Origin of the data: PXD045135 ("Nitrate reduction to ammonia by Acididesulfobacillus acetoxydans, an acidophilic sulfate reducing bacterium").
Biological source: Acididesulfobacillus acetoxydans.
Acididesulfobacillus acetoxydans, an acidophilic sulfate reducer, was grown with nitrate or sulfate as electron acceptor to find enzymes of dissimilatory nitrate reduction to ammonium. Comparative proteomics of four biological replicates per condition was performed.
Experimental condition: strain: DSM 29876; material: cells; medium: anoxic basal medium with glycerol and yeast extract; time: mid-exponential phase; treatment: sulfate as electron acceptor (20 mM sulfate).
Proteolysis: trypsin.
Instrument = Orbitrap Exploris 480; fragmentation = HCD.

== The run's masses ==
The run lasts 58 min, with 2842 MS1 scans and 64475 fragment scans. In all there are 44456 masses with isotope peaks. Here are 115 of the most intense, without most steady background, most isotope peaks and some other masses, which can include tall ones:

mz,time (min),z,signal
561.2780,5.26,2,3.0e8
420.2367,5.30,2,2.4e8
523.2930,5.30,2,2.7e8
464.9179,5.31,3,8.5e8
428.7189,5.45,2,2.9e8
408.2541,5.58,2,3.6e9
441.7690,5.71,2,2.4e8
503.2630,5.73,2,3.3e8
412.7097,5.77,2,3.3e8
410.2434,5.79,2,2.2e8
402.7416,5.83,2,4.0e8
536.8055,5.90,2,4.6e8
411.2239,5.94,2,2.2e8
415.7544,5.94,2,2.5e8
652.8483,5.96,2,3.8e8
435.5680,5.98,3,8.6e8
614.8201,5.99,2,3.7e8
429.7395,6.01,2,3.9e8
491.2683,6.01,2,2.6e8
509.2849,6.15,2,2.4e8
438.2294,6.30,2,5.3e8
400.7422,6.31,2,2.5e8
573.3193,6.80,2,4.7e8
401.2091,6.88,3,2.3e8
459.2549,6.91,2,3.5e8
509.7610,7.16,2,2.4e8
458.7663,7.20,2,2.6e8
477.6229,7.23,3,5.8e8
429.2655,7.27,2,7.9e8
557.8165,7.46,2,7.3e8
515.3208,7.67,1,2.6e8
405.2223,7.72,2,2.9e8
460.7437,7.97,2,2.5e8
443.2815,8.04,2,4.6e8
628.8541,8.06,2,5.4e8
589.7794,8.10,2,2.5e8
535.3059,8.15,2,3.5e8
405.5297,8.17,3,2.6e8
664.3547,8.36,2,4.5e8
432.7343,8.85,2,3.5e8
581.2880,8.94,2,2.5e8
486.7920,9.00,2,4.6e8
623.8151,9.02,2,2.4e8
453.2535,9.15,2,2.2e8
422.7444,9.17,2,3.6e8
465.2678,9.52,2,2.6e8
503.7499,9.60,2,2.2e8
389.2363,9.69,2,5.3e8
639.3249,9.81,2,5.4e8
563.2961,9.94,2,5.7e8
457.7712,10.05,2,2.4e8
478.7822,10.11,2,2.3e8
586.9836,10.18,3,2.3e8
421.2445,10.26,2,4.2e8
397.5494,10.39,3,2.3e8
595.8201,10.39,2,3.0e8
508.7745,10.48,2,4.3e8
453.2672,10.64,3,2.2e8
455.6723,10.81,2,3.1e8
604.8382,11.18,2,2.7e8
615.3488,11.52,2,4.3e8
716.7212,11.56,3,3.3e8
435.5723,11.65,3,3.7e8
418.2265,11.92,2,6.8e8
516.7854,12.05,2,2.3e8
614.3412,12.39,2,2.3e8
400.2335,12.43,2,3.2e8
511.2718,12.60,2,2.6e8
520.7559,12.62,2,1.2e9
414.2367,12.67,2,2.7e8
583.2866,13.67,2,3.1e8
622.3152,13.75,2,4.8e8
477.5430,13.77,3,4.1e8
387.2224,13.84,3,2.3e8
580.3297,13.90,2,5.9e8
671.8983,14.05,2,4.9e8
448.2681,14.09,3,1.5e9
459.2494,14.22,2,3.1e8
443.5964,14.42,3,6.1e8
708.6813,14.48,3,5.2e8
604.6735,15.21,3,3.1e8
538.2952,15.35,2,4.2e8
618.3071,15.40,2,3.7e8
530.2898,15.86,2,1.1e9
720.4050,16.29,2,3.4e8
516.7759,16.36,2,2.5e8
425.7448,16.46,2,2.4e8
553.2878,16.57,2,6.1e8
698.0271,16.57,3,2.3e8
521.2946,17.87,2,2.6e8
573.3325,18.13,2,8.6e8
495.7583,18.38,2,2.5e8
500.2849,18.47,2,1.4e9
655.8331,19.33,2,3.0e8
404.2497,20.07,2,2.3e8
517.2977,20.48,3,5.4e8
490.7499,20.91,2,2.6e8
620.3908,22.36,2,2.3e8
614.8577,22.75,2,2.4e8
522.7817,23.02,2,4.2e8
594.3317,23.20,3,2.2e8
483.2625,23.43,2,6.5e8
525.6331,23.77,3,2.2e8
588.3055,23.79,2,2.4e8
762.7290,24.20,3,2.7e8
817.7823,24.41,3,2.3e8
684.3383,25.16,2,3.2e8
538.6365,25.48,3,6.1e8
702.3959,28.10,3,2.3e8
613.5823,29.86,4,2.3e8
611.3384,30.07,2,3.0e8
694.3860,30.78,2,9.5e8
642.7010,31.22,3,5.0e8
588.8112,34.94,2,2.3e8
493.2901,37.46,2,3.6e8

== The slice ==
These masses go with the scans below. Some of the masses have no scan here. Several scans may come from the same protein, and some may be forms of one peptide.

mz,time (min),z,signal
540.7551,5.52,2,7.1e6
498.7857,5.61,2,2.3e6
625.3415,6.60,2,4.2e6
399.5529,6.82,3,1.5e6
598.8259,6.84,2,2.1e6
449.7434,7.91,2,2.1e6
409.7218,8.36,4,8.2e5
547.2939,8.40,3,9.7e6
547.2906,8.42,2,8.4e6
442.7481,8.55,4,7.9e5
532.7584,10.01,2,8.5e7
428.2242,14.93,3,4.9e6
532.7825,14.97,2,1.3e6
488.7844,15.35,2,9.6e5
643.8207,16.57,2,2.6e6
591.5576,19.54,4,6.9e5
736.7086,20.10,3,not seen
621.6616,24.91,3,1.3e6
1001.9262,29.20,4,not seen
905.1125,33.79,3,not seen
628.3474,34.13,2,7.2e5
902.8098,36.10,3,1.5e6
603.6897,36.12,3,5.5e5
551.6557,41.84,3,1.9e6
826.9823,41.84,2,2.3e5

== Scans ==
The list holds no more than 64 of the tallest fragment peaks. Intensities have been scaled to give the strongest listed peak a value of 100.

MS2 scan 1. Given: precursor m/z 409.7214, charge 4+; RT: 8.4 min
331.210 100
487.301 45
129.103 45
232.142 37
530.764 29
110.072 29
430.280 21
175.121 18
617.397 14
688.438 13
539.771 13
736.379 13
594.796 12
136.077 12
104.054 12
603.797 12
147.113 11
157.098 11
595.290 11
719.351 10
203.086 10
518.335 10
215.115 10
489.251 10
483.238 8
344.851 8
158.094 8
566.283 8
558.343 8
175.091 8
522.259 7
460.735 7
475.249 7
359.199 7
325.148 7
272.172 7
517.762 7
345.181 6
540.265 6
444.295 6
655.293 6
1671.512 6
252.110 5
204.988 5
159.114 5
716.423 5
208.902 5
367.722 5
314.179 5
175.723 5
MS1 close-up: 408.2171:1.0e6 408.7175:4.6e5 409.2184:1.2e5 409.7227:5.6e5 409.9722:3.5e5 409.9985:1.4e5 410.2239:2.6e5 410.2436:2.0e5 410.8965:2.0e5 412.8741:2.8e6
Top candidate: HNKIENPSGTAGVVGR - 99%
Source protein: Hdr-like menaquinol oxidoreductase cytochrome b-like subunit (DEACI_0672, A0A8S0VVR9)
Annotation: imm. H 110.072 | internal GV-CO 129.103 | internal GV 157.098 | y1-NH3 158.094 | y1 175.121 | y2-NH3 215.115 | y2 232.142 | b2 252.110 | y3 331.210 | y4 430.280 | b8²⁺ 460.735 | y5 487.301 | b9²⁺ 489.251 | b10-H2O²⁺ 530.764 | b10²⁺ 539.771 | y6 558.343 | b11-H2O²⁺ 566.283 | b12-H2O²⁺ 594.796 | b12-NH3²⁺ 595.290 | b12²⁺ 603.797 | b6-NH3 719.351 | b6 736.379

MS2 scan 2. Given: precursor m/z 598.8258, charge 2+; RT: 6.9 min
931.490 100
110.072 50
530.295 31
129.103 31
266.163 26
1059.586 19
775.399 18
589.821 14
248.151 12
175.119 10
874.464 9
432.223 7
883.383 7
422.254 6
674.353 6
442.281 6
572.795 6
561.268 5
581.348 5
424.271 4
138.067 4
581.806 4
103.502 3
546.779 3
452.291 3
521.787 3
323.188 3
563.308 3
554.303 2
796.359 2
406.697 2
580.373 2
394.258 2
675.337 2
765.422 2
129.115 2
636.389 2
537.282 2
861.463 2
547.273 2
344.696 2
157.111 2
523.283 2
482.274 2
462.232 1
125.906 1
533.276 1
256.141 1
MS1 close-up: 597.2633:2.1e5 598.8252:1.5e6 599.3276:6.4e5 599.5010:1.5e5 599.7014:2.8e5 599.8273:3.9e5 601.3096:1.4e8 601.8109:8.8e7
Top candidate: HKGVTLEGREA - 99%
Source protein: Fumarate hydratase (DEACI_0125, A0A8S0W653)
Annotation: imm. H 110.072 | imm. R 129.115 | b2-H2O 248.151 | b2 266.163 | b3 323.188 | a4 394.258 | b4 422.254 | y4 432.223 | y10-NH3²⁺ 521.787 | y10²⁺ 530.295 | b10²⁺ 554.303 | y5 561.268 | p-H2O²⁺ 589.821 | b6 636.389 | y6 674.353 | b7 765.422 | y7 775.399 | y8 874.464 | y9 931.490 | y10 1059.586

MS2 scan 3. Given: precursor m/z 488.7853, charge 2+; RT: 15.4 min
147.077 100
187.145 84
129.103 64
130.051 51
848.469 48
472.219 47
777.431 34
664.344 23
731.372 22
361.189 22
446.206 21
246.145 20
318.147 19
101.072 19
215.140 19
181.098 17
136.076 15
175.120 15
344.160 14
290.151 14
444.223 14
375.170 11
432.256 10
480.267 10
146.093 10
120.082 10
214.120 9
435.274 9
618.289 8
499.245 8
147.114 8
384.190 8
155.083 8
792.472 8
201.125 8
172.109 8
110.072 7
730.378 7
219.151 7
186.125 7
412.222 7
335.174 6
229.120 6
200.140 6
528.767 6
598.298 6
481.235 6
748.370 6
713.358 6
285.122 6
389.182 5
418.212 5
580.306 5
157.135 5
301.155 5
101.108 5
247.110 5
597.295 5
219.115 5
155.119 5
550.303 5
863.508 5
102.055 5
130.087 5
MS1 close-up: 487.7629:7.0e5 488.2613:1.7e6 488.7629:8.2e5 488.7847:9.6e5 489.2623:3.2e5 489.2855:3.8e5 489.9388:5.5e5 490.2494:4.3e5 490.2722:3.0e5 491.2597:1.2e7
Top candidate: KAINDFIR - 99%
Source protein: Uroporphyrinogen decarboxylase (DEACI_1567, A0A8S0WN06)
Annotation: a1 101.108 | imm. F 120.082 | y1 175.120 | b2 200.140 | y3 435.274 | p-NH3²⁺ 480.267 | y4 550.303 | y5 664.344 | y6 777.431 | y7 848.469

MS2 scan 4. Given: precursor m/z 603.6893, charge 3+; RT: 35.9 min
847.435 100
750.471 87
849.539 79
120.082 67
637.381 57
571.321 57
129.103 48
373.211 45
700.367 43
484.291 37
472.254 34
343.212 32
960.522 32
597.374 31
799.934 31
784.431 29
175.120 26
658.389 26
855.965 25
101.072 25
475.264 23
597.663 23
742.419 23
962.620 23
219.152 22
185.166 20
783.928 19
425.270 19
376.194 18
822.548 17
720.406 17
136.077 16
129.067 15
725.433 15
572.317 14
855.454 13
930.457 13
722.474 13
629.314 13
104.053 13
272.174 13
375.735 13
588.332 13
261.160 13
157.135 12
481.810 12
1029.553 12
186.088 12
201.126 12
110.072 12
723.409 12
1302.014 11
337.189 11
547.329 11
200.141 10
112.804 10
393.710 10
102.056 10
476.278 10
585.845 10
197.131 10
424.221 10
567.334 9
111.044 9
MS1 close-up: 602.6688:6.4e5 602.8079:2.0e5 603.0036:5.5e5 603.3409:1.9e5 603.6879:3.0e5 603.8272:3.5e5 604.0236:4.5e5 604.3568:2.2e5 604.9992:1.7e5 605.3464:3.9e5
Top candidate: RQLAPAIVLFEVEAPR - 99%
Source protein: Cytochrome-c3 hydrogenase, gamma subunit (DEACI_2508, A0A8S0WPS0)
Annotation: imm. Q 101.072 | imm. E 102.056 | imm. F 120.082 | y1 175.120 | internal LF 261.160 | y2 272.174 | y3 343.212 | b7²⁺ 375.735 | y7²⁺ 424.221 | b8²⁺ 425.270 | y4 472.254 | b9²⁺ 481.810 | y5 571.321 | b6 637.381 | y6 700.367 | a7 722.474 | b7 750.471 | y7 847.435 | b8 849.539 | y8 960.522 | b9 962.620
Likely also present: VRDLLQANIMDIVNKAEDPEK, 4+, precursor 603.57. Ions: y3 373.211 | b4 484.291 | b5 597.374 | b6 725.433 | y8 930.457

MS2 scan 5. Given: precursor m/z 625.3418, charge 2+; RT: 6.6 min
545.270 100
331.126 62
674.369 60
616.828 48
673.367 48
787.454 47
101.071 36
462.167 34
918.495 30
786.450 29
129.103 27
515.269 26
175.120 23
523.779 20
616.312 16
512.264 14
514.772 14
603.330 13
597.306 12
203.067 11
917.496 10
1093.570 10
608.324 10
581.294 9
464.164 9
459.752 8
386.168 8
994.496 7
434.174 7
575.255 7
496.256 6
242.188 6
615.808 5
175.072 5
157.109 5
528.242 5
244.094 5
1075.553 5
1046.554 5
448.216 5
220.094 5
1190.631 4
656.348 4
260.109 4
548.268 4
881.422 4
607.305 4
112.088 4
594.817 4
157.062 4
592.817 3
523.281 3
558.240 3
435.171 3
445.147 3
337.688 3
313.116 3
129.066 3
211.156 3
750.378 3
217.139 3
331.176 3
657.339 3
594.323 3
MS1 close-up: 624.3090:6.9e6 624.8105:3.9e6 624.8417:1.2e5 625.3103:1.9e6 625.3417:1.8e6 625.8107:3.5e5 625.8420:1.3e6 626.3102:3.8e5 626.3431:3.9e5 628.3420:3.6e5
Top candidate: RVIMTTTNGTR - 90%
Source protein: Probable 2-phosphosulfolactate phosphatase (comB, A0A8S0Y060)
Annotation: imm. R-NH3 112.088 | y1-H2O 157.109 | y1 175.120 | y5 548.268 | p-NH3²⁺ 616.828 | y7 750.378 | y8 881.422 | b8 917.496 | y9 994.496 | b10 1075.553 | y10 1093.570
Likely also present: SDQMIKPGSER, 2+, precursor 624.31. Ions: b2 203.067 | b3 331.126 | y4 448.216 | b4 462.167 | y5 545.270 | b5 575.255 | y6 673.367 | y7 786.450

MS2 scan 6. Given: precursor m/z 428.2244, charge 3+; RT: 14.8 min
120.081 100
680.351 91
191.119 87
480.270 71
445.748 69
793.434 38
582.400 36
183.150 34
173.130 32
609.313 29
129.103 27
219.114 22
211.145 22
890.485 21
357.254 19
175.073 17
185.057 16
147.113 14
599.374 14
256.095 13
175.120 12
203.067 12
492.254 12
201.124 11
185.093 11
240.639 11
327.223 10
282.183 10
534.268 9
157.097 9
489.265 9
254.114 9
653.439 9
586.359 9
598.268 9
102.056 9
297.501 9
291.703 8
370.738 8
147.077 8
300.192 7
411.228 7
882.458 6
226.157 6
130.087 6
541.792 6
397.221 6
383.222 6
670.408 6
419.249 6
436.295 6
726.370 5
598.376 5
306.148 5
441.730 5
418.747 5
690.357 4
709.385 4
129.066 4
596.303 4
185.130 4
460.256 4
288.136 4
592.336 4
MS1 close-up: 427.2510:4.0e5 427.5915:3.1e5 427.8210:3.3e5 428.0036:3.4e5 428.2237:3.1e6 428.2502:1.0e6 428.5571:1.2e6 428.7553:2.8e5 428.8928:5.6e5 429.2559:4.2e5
Top candidate: AFSSPLAEPHAR - 99%
Source protein: Protein-glutamate methylesterase/protein-glutamine glutaminase (cheB, A0A8S0X171)
Annotation: imm. E 102.056 | imm. F 120.081 | internal SS-CO 147.077 | internal SP-CO 157.097 | internal SS 175.073 | y1 175.120 | internal PL-CO 183.150 | internal SP 185.093 | internal LA 185.130 | a2 191.119 | internal PL 211.145 | b2 219.114 | y4²⁺ 240.639 | internal PLA 282.183 | b3-H2O 288.136 | b3 306.148 | y3 383.222 | y7²⁺ 397.221 | internal PLAE 411.228 | y8²⁺ 445.748 | y4 480.270 | y9²⁺ 489.265 | y5 609.313 | y6 680.351 | y7 793.434 | y8 890.485

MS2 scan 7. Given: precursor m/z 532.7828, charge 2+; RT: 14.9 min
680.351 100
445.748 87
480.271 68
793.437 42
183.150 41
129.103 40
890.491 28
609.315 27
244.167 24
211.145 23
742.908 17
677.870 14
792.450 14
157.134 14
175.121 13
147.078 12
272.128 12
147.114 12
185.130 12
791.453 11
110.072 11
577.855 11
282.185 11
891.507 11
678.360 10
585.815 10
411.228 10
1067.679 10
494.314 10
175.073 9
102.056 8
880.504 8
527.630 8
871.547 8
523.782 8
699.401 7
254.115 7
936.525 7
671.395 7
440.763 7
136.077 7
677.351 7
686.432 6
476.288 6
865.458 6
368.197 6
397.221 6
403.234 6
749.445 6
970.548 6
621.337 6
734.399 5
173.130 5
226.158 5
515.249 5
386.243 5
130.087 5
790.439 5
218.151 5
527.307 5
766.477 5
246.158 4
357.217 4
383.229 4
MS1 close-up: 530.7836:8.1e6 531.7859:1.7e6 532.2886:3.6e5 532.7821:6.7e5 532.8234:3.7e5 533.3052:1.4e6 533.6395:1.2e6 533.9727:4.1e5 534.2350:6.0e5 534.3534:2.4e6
Relative to scan 6, the neutral mass is about 218.10 Da lighter. Recurring here: scan 6's y1, y4, y5, y6, y7, y7²⁺, y8 and y8²⁺.
Top candidate: SSPLAEPHAR - 99%
Source protein: Protein-glutamate methylesterase/protein-glutamine glutaminase (cheB, A0A8S0X171)
Annotation: imm. E 102.056 | imm. H 110.072 | a2 147.078 | internal LA-CO 157.134 | b2 175.073 | y1 175.121 | internal PL-CO 183.150 | internal LA 185.130 | internal PL 211.145 | y2 246.158 | b3-H2O 254.115 | b3 272.128 | internal PLA 282.185 | y7²⁺ 397.221 | internal PLAE 411.228 | y8²⁺ 445.748 | y4 480.271 | p-H2O²⁺ 523.782 | y5 609.315 | y6 680.351 | y7 793.437 | y8 890.491

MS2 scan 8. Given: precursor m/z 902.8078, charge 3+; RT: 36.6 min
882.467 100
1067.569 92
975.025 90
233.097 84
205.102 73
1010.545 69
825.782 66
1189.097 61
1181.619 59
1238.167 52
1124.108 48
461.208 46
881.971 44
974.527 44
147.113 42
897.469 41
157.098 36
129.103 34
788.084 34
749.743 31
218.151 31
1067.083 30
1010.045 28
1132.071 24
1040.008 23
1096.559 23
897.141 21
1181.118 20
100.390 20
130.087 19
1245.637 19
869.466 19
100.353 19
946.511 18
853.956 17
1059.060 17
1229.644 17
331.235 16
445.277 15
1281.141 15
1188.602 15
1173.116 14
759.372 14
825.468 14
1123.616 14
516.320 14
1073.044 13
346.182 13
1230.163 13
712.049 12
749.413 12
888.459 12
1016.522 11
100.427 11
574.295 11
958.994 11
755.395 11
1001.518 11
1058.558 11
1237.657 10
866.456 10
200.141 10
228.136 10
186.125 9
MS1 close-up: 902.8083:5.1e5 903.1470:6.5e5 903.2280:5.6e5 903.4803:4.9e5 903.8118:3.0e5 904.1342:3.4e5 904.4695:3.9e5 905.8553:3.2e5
Top candidate: unassigned

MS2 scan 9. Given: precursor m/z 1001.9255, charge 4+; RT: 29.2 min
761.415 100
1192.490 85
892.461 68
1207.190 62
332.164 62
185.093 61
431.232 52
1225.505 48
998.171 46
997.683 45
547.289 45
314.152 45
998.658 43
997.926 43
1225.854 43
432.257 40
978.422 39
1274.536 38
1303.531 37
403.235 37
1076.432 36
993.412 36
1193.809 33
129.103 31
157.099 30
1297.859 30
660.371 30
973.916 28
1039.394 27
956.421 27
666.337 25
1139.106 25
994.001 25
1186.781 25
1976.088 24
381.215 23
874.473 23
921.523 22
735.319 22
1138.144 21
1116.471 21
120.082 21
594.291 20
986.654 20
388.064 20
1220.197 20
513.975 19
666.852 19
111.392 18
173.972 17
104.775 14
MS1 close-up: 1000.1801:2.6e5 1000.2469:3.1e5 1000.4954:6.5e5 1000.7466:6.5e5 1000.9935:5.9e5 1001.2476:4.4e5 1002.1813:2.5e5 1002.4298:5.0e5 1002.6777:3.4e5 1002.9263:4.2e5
Top candidate: no reliable match

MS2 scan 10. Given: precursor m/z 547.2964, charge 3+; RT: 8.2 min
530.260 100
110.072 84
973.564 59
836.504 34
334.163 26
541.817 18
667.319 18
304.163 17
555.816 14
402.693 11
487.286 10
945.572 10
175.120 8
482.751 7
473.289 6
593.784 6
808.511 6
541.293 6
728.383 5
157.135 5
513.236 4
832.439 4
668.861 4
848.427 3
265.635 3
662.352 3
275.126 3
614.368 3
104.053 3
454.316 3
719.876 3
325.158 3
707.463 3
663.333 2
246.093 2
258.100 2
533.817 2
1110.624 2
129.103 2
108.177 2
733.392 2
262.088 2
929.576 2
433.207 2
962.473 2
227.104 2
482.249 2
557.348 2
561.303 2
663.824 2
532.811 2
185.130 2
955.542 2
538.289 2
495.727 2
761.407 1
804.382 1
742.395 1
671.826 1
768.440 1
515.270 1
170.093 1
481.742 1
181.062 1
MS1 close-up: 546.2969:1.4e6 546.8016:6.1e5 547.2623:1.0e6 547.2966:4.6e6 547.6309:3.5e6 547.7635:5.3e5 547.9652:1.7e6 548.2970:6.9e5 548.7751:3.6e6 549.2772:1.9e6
Top candidate: ALLRPVGEHHPEER - 99%
Source protein: Fumarate hydratase (DEACI_0125, A0A8S0W653)
Annotation: imm. H 110.072 | a2 157.135 | y1 175.120 | b2 185.130 | internal PE 227.104 | y4²⁺ 265.635 | internal HH 275.126 | y2 304.163 | y5-H2O²⁺ 325.158 | y5²⁺ 334.163 | y6²⁺ 402.693 | y3 433.207 | b4 454.316 | b9²⁺ 487.286 | y8²⁺ 495.727 | y4-NH3 513.236 | y4 530.260 | p-H2O³⁺ 541.293 | b10²⁺ 555.816 | y10²⁺ 593.784 | y5 667.319 | b12²⁺ 668.861 | b7 707.463 | y12²⁺ 728.383 | b13²⁺ 733.392 | y6 804.382 | a8 808.511 | b8 836.504 | a9 945.572 | b9 973.564 | b10 1110.624

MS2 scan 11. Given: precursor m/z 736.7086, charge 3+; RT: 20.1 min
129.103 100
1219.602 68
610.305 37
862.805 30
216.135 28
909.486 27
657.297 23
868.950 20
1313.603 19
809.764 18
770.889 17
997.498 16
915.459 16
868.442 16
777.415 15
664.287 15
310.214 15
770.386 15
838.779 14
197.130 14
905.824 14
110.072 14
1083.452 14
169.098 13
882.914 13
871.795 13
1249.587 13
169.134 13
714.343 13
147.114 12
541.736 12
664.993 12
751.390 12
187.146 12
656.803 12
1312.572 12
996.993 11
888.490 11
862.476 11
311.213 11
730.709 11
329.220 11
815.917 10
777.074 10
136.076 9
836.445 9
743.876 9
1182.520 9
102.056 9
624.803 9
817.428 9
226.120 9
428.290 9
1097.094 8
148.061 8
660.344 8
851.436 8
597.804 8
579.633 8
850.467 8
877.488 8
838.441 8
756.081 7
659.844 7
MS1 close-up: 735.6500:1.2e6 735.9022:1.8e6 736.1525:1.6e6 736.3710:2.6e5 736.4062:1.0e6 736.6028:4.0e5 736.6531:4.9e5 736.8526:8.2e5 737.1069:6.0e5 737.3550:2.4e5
Top candidate: TLYGAAEGHLPDAIRGSEHGR selected as M+1 - 90%
Source protein: Probable 2-phosphosulfolactate phosphatase (comB, A0A8S0Y060)
Annotation: imm. E 102.056 | imm. H 110.072 | imm. Y 136.076 | a2 187.146 | b2-H2O 197.130 | y11²⁺ 597.804 | y19³⁺ 664.993 | p-NH3³⁺ 730.709 | y14²⁺ 751.390 | y15²⁺ 815.917 | y16²⁺ 851.436 | y18²⁺ 915.459 | y19²⁺ 996.993 | y19²⁺ 13C 997.498

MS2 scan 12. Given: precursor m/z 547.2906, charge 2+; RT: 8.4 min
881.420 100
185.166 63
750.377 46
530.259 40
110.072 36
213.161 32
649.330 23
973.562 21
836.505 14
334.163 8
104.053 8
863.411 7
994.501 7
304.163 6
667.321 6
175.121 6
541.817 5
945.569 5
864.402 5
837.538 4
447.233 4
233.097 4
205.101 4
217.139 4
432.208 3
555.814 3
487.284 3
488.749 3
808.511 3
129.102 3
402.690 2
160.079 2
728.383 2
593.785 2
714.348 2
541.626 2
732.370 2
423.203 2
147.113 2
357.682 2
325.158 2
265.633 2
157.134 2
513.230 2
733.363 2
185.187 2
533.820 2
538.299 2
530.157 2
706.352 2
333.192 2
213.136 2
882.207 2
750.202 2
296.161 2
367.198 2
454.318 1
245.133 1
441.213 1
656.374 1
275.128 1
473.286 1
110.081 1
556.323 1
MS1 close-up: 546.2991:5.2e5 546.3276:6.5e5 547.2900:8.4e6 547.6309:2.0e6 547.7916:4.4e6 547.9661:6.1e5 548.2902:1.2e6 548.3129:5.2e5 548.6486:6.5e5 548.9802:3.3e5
Compared with scan 5, the neutral mass is about 156.10 Da lighter. Recurring here: that scan's y1, y7, y8 and y9.
Top candidate: VIMTTTNGTR - 99%
Source protein: Probable 2-phosphosulfolactate phosphatase (comB, A0A8S0Y060)
Annotation: imm. M 104.053 | y1 175.121 | a2 185.166 | internal MT-CO 205.101 | b2 213.161 | internal IM-CO 217.139 | internal MT 233.097 | internal IM 245.133 | y3 333.192 | y8-H2O²⁺ 432.208 | y8²⁺ 441.213 | y4 447.233 | y9-H2O²⁺ 488.749 | y6 649.330 | y7-H2O 732.370 | y7 750.377 | y8-H2O 863.411 | y8 881.420 | y9 994.501
Likely also present: ALLRPVGEHHPEER, 3+, precursor 547.30. Ions: y2 304.163 | b4 454.318 | y4 530.259 | y5 667.321 | b8 836.505 | b9 973.562

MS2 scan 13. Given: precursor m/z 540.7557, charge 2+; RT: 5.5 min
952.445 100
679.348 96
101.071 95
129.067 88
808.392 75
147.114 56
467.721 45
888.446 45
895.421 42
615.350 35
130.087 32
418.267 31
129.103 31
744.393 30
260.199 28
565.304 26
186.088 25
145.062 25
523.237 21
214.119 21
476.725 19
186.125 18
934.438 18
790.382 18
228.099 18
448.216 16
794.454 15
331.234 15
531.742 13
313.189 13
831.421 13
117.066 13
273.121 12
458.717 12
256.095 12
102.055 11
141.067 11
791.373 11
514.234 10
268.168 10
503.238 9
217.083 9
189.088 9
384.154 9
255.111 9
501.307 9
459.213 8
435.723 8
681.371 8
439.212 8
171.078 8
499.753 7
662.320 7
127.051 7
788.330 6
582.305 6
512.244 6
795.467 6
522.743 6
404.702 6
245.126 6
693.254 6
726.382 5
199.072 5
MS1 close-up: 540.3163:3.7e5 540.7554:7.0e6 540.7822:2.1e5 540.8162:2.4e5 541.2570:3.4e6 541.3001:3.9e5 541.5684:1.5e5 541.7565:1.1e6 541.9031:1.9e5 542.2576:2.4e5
Top candidate: GAGSENM[Oxidation]SALK - 99%
Source protein: Fumarate hydratase (DEACI_0125, A0A8S0W653)
Annotation: a2 101.071 | imm. E 102.055 | internal GS-CO 117.066 | internal GS-H2O 127.051 | b2 129.067 | y1-H2O 129.103 | y1-NH3 130.087 | internal GS 145.062 | y1 147.114 | b3 186.088 | internal SE-CO 189.088 | internal SE-H2O 199.072 | internal SE 217.083 | a4 245.126 | b4-H2O 255.111 | y2 260.199 | b4 273.121 | y3 331.234 | b5-H2O 384.154 | y7²⁺ 404.702 | y4 418.267 | y8-H2O²⁺ 439.212 | y8²⁺ 448.216 | y9-H2O²⁺ 467.721 | y9²⁺ 476.725 | y5-CH4SO 501.307 | y10-H2O²⁺ 503.238 | y10²⁺ 512.244 | y5 565.304 | y6-CH4SO 615.350 | y6-NH3 662.320 | y6 679.348 | y7-CH4SO 744.393 | y7-H2O 790.382 | y7 808.392 | y8-CH4SO 831.421 | y9-CH4SO 888.446 | y8 895.421 | y9-H2O 934.438 | y9 952.445

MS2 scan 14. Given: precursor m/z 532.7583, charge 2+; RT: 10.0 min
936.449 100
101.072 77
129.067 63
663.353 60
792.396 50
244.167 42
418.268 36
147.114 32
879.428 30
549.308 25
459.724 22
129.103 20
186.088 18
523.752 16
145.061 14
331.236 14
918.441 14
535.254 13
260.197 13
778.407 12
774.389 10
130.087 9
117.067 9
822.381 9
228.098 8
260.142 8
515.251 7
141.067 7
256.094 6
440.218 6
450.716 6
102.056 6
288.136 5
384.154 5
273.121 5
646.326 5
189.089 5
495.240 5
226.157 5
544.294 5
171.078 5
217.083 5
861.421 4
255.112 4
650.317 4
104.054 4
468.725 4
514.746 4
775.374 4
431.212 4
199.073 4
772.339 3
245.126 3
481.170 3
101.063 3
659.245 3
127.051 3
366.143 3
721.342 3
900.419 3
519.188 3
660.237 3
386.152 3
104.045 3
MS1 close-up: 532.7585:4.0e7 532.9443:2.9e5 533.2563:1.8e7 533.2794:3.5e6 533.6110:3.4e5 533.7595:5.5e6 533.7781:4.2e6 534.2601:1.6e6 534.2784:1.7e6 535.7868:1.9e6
Relative to scan 13, this peptide measures about 15.99 Da lighter. Recurring here: that scan's b2, b3, b4, y1, y2, y3 and y4. Moved by the same mass, divided by the ion's charge: scan 13's y5 to 549.308, y6 to 663.353, y7 to 792.396, y8 to 879.428, y8²⁺ to 440.218.
Top candidate: GAGSENMSALK - 99%
Source protein: Fumarate hydratase (DEACI_0125, A0A8S0W653)
Annotation: a2 101.072 | imm. E 102.056 | imm. M 104.054 | internal GS-CO 117.067 | internal GS-H2O 127.051 | b2 129.067 | y1-H2O 129.103 | y1-NH3 130.087 | internal GS 145.061 | y1 147.114 | b3 186.088 | internal SE-CO 189.089 | internal SE-H2O 199.073 | internal SE 217.083 | a4 245.126 | b4-H2O 255.112 | y2 260.197 | b4 273.121 | y3 331.236 | b5-H2O 384.154 | y4 418.268 | y8-H2O²⁺ 431.212 | y8²⁺ 440.218 | y9-H2O²⁺ 459.724 | y9²⁺ 468.725 | y10-H2O²⁺ 495.240 | p-H2O²⁺ 523.752 | y5 549.308 | y6-NH3 646.326 | y6 663.353 | y7-H2O 774.389 | y7-NH3 775.374 | y7 792.396 | y8-H2O 861.421 | y8 879.428 | y9-H2O 918.441 | y9 936.449

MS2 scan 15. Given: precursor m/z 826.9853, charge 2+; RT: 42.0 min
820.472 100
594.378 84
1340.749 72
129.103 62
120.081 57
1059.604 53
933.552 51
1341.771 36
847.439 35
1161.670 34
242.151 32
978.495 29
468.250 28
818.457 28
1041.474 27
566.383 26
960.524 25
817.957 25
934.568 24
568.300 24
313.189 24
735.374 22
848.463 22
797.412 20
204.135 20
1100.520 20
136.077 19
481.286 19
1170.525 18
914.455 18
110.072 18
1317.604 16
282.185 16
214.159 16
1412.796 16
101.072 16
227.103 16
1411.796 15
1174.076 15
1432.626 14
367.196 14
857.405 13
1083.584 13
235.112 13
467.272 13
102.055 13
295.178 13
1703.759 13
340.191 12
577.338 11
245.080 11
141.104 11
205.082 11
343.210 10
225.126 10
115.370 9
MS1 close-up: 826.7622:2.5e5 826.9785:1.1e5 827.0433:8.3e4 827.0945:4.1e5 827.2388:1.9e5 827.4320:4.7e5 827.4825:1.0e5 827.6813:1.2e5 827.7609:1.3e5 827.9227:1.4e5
Relative to scan 4, this peptide measures about 156.09 Da lighter. Shared peaks include that scan's y3, y7 and y8. Shifted by that mass: that scan's b6 to 481.286 (b5 here).
Top candidate: QLAPAIVLFEVEAPR - 90%
Source protein: Cytochrome-c3 hydrogenase, gamma subunit (DEACI_2508, A0A8S0WPS0)
Annotation: a1 101.072 | imm. E 102.055 | imm. F 120.081 | a2 214.159 | b2-NH3 225.126 | b2 242.151 | internal LAP 282.185 | b3-H2O 295.178 | b3 313.189 | y3 343.210 | b5 481.286 | b6-NH3 577.338 | p-H2O²⁺ 817.957 | p-NH3²⁺ 818.457 | y7 847.439 | y8 960.524 | y9 1059.604 | y12 1340.749 | y13 1411.796 | y13 13C 1412.796
Likely also present: RGPIGIPELIDFEDESLETYGK, 3+, precursor 826.76. Ions: y2 204.135 | y3 367.196 | y4 468.250 | b6 594.378 | y7 797.412 | b8 820.472 | b9 933.552 | y9 1041.474 | b11 1161.670 | y10 1170.525 | y12 1432.626

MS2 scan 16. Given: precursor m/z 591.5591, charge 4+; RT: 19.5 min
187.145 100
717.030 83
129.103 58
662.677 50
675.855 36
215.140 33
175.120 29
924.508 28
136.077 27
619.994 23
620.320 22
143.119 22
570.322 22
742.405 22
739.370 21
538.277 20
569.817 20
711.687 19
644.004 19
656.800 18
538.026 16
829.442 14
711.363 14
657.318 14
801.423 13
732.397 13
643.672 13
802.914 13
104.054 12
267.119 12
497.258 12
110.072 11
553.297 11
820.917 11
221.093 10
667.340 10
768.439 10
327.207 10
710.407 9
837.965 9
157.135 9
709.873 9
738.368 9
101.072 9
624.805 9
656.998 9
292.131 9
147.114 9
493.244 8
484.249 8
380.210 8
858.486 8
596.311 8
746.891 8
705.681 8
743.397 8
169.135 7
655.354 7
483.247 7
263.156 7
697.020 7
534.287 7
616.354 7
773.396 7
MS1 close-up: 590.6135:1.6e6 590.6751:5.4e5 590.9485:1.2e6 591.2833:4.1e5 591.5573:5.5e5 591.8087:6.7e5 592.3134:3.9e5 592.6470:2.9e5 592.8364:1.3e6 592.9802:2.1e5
Top candidate: TLYGAAEGHLPDAIRGSEHGRR - 99%
Source protein: Probable 2-phosphosulfolactate phosphatase (comB, A0A8S0Y060)
Annotation: imm. H 110.072 | imm. Y 136.077 | y1 175.120 | a2 187.145 | b2 215.140 | internal YG 221.093 | y4²⁺ 263.156 | internal YGA 292.131 | y10³⁺ 380.210 | y19⁴⁺ 497.258 | y14³⁺ 534.287 | y20⁴⁺ 538.026 | y20⁴⁺ 13C 538.277 | y15³⁺ 553.297 | y10²⁺ 569.817 | y10²⁺ 13C 570.322 | y16³⁺ 596.311 | y17³⁺ 619.994 | y18³⁺ 643.672 | y18³⁺ 13C 644.004 | y19³⁺ 662.677 | y12-NH3²⁺ 667.340 | y12²⁺ 675.855 | y20³⁺ 717.030 | y13²⁺ 732.397 | b16-H2O²⁺ 802.914 | y15-NH3²⁺ 820.917 | y15²⁺ 829.442

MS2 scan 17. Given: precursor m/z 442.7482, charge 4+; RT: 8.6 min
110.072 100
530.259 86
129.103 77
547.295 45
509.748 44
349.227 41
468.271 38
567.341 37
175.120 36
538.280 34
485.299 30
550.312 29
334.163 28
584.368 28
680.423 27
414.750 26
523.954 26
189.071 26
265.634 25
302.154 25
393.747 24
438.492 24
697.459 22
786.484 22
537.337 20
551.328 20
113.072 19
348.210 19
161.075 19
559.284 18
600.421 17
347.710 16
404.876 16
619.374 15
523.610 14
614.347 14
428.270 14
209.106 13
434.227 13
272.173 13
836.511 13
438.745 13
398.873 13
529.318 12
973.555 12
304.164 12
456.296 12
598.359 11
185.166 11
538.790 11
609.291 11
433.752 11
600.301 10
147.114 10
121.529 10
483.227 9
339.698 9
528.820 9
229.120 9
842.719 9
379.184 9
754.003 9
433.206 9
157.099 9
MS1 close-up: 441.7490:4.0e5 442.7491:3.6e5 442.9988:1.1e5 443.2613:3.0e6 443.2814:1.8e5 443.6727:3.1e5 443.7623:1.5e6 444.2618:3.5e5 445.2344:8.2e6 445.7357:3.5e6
Compared with scan 10, the neutral mass is about 128.10 Da heavier. Shared peaks include scan 10's y1, y2, y3, y4, y4²⁺ and y5²⁺. Shifted by that mass, divided by the ion's charge: that scan's b9²⁺ to 551.328 (b10²⁺ here).
Top candidate: KALLRPVGEHHPEER - 99%
Source protein: Fumarate hydratase (DEACI_0125, A0A8S0W653)
Annotation: imm. H 110.072 | y1 175.120 | y4²⁺ 265.634 | y2 304.164 | y5²⁺ 334.163 | y3 433.206 | p-NH3⁴⁺ 438.492 | p-NH3⁴⁺ 13C 438.745 | y13³⁺ 523.610 | y4 530.259 | y14³⁺ 547.295 | b10²⁺ 551.328
Likely also present: GMLVGRPR, 2+, precursor 443.26. Ions: b2 189.071 | y2 272.173 | b3 302.154 | y4 485.299 | y5 584.368 | b6 614.347

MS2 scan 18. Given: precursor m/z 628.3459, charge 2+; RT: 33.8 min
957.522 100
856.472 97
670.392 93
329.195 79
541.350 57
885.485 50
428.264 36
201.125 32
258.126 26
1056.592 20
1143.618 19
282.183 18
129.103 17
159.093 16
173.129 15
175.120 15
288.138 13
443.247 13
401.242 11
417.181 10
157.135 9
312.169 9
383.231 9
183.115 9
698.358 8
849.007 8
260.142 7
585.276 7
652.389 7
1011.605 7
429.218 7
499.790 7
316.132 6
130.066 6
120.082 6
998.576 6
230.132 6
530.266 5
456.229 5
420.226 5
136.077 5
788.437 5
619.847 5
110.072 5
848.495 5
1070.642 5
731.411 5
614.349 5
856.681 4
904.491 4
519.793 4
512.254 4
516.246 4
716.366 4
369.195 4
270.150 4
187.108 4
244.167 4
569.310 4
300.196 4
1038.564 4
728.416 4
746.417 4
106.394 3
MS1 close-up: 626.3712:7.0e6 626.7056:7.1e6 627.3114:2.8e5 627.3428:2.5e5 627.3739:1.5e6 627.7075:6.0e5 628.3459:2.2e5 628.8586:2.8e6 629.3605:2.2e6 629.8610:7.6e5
Top candidate: WALPGSLLGGER - 90%
Source protein: Probable 2-phosphosulfolactate phosphatase (comB, A0A8S0Y060)
Annotation: imm. W 159.093 | y1 175.120 | a2 230.132 | b2 258.126 | y9²⁺ 443.247 | y10²⁺ 499.790 | y7 731.411 | y8 788.437 | y9 885.485 | y10 998.576
Likely also present: LSVTWELVPGR, 2+, precursor 628.86. Ions: b2 201.125 | b3 300.196 | y3 329.195 | b4 401.242 | y4 428.264 | y5 541.350 | y6 670.392 | b6 716.366 | y7 856.472 | y8 957.522 | y9 1056.592 | y10 1143.618

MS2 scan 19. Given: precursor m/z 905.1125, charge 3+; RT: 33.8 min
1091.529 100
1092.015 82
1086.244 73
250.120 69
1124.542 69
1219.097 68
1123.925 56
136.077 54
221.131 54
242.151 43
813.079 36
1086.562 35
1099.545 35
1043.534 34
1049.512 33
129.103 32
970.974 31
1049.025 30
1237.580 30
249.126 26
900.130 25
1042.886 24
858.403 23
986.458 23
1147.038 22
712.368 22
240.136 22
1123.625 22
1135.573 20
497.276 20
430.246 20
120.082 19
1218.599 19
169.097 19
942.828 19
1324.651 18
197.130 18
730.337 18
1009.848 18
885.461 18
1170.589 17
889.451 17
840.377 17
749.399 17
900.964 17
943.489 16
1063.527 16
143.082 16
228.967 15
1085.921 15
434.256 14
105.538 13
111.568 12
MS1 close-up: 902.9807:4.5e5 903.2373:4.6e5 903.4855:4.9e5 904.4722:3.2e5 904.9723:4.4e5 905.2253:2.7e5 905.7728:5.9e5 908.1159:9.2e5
Top candidate: NYPAATGVYSWKEFLQQGQDSAPR - 90%
Source protein: AMP-dependent synthetase/ligase (DEACI_1579, A0A8S0WP26)
Annotation: imm. F 120.082 | imm. Y 136.077 | a2 250.120 | y4 430.246 | y7 730.337 | y8 858.403 | y9 986.458 | y10 1099.545 | y22²⁺ 1218.599

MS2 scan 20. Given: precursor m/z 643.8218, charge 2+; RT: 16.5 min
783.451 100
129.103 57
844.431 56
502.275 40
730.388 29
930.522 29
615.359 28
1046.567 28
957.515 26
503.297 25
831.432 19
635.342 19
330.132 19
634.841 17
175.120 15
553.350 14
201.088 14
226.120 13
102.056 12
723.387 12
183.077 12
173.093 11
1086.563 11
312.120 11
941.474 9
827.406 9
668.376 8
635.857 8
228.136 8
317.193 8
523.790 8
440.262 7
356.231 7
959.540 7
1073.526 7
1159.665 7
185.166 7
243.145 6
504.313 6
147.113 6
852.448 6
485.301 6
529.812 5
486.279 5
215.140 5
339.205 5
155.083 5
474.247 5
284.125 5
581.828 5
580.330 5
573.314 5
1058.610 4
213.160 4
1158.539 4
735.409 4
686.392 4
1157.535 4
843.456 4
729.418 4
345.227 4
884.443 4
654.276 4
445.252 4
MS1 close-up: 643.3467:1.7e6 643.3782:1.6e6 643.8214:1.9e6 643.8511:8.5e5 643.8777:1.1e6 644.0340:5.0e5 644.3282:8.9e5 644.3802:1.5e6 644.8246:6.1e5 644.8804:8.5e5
Top candidate: EAELNDLGQAAR - 99%
Source protein: Probable 2-phosphosulfolactate phosphatase (comB, A0A8S0Y060)
Annotation: a1 102.056 | a2 173.093 | y1 175.120 | b2-H2O 183.077 | b2 201.088 | b3-H2O 312.120 | y3 317.193 | b3 330.132 | y4 445.252 | y5 502.275 | y6 615.359 | b6-H2O 654.276 | y7 730.388 | y8-NH3 827.406 | y8 844.431 | y9 957.515 | y10 1086.563
Likely also present: LNKFPLVQNGR, 2+, precursor 643.37. Ions: b2 228.136 | b3 356.231 | y4 474.247 | b4 503.297 | y5 573.314 | y7 783.451 | y8 930.522 | y9 1058.610

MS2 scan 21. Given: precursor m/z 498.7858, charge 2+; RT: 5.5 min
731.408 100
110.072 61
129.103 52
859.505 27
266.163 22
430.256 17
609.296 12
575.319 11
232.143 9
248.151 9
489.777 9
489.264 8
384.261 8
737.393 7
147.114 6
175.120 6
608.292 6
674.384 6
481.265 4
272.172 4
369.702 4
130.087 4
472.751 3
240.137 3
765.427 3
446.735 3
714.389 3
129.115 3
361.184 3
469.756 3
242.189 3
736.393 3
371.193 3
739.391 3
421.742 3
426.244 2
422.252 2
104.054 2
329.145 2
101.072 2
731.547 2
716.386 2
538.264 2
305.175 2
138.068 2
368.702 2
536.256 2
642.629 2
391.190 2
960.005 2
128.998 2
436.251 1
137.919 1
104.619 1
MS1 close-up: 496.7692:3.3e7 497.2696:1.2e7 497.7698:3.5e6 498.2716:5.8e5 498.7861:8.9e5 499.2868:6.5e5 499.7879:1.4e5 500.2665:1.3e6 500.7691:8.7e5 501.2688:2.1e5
Compared with scan 2, this peptide measures about 200.08 Da lighter. Shared peaks include that scan's b2, b4 and b7. Shifted by that mass: that scan's y4 to 232.143 (y2 here), y5 to 361.184 (y3 here), y7 to 575.319 (y5 here), y8 to 674.384 (y6 here), y9 to 731.408 (y7 here).
Top candidate: HKGVTLEGR - 99%
Source protein: Fumarate hydratase (DEACI_0125, A0A8S0W653)
Annotation: imm. H 110.072 | imm. R 129.115 | y1 175.120 | y2 232.143 | b2-H2O 248.151 | b2 266.163 | b3-H2O 305.175 | y3 361.184 | y8-NH3²⁺ 421.742 | b4 422.252 | y8²⁺ 430.256 | p-H2O²⁺ 489.777 | y5 575.319 | y6 674.384 | y7-NH3 714.389 | y7 731.408 | b7 765.427 | y8 859.505

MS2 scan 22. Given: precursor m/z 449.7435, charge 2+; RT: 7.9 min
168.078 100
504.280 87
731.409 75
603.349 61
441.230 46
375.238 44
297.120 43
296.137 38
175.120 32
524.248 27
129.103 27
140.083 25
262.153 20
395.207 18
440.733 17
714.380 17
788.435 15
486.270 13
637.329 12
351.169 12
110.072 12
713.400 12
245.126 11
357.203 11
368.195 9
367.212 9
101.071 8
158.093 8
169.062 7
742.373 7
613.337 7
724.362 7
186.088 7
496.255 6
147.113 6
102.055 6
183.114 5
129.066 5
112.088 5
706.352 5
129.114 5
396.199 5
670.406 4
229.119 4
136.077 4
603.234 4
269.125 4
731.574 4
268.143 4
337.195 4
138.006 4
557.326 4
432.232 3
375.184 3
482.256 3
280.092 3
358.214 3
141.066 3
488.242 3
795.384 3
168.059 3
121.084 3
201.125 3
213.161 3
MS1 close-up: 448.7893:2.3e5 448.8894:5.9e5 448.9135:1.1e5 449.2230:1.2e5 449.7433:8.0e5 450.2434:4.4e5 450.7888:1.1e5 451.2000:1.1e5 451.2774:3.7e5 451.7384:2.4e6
Top candidate: no peptide assigned

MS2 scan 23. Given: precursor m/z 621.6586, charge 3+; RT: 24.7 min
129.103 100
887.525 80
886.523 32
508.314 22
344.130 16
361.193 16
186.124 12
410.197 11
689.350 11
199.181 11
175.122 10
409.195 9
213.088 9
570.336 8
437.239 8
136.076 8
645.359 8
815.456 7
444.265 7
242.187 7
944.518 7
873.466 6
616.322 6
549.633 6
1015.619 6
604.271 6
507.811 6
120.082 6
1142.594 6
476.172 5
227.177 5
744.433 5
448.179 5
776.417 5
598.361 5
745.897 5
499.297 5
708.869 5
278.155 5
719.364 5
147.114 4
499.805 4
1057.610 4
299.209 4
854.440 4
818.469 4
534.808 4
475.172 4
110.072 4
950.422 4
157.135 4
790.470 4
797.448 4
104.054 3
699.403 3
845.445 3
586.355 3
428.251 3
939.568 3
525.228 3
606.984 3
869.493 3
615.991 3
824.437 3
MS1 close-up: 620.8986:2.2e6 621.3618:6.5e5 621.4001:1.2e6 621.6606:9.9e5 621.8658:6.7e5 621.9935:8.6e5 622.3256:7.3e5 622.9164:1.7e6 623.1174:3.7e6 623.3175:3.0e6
Top candidate: SERIPLTVMDFNRER - 90%
Source protein: Cytochrome-c3 hydrogenase, gamma subunit (DEACI_2508, A0A8S0WPS0)
Annotation: imm. M 104.054 | imm. F 120.082 | y1 175.122 | y5²⁺ 361.193 | y6-NH3²⁺ 410.197 | y13³⁺ 549.633 | p-NH3³⁺ 615.991 | p-NH3³⁺ 13C 616.322 | y11²⁺ 689.350 | y12²⁺ 745.897 | b7 797.448 | y7-NH3 950.422 | b10 1142.594
Likely also present: GKIEAVGGKVEVG, 2+, precursor 621.86. Ions: b2 186.124 | b3 299.209 | b4 428.251 | b6 598.361 | y7 645.359 | y8 744.433 | b10 939.568

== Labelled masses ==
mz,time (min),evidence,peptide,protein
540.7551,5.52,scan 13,GAGSENM[Oxidation]SALK,Fumarate hydratase (A0A8S0W653)
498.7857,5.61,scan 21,HKGVTLEGR,Fumarate hydratase (A0A8S0W653)
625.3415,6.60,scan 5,RVIMTTTNGTR,comB
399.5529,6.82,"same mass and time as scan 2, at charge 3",HKGVTLEGREA,Fumarate hydratase (A0A8S0W653)
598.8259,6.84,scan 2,HKGVTLEGREA,Fumarate hydratase (A0A8S0W653)
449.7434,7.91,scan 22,unknown,-
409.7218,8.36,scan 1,HNKIENPSGTAGVVGR,Hdr-like menaquinol oxidoreductase cytochrome b-like subunit (A0A8S0VVR9)
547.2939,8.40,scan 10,ALLRPVGEHHPEER,Fumarate hydratase (A0A8S0W653)
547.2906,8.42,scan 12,VIMTTTNGTR,comB
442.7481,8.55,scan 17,KALLRPVGEHHPEER,Fumarate hydratase (A0A8S0W653)
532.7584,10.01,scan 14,GAGSENMSALK,Fumarate hydratase (A0A8S0W653)
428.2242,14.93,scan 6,AFSSPLAEPHAR,cheB
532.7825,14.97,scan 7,SSPLAEPHAR,cheB
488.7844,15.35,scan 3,KAINDFIR,Uroporphyrinogen decarboxylase (A0A8S0WN06)
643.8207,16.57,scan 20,EAELNDLGQAAR,comB
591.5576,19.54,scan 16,TLYGAAEGHLPDAIRGSEHGRR,comB
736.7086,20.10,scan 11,TLYGAAEGHLPDAIRGSEHGR selected as M+1,comB
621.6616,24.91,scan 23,SERIPLTVMDFNRER,"Cytochrome-c3 hydrogenase, gamma subunit (A0A8S0WPS0)"
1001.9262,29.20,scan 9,unknown,-
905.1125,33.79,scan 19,NYPAATGVYSWKEFLQQGQDSAPR,AMP-dependent synthetase/ligase (A0A8S0WP26)
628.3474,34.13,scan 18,WALPGSLLGGER,comB
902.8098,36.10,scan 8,unknown,-
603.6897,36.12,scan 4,RQLAPAIVLFEVEAPR,"Cytochrome-c3 hydrogenase, gamma subunit (A0A8S0WPS0)"
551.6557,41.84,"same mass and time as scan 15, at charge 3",QLAPAIVLFEVEAPR,"Cytochrome-c3 hydrogenase, gamma subunit (A0A8S0WPS0)"
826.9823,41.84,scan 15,QLAPAIVLFEVEAPR,"Cytochrome-c3 hydrogenase, gamma subunit (A0A8S0WPS0)"

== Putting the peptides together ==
- Scans 2, 10, 13, 14, 17 and 21: 5 peptides of Fumarate hydratase (DEACI_0125, A0A8S0W653). These scans cover residues 146-156, 205-219 and 275-285 of its 285 residues.
- Scans 4, 15 and 23: 3 peptides of Cytochrome-c3 hydrogenase, gamma subunit (DEACI_2508, A0A8S0WPS0). These scans cover residues 10-25 and 44-58 of its 281 residues.
- Scans 5, 11, 12, 16, 18 and 20: 6 peptides of Probable 2-phosphosulfolactate phosphatase (comB, A0A8S0Y060). These scans cover residues 87-98, 124-134 and 202-235 of its 271 residues.
- Scans 6 and 7: 2 peptides of Protein-glutamate methylesterase/protein-glutamine glutaminase (cheB, A0A8S0X171). These scans cover residues 179-190 of its 396 residues.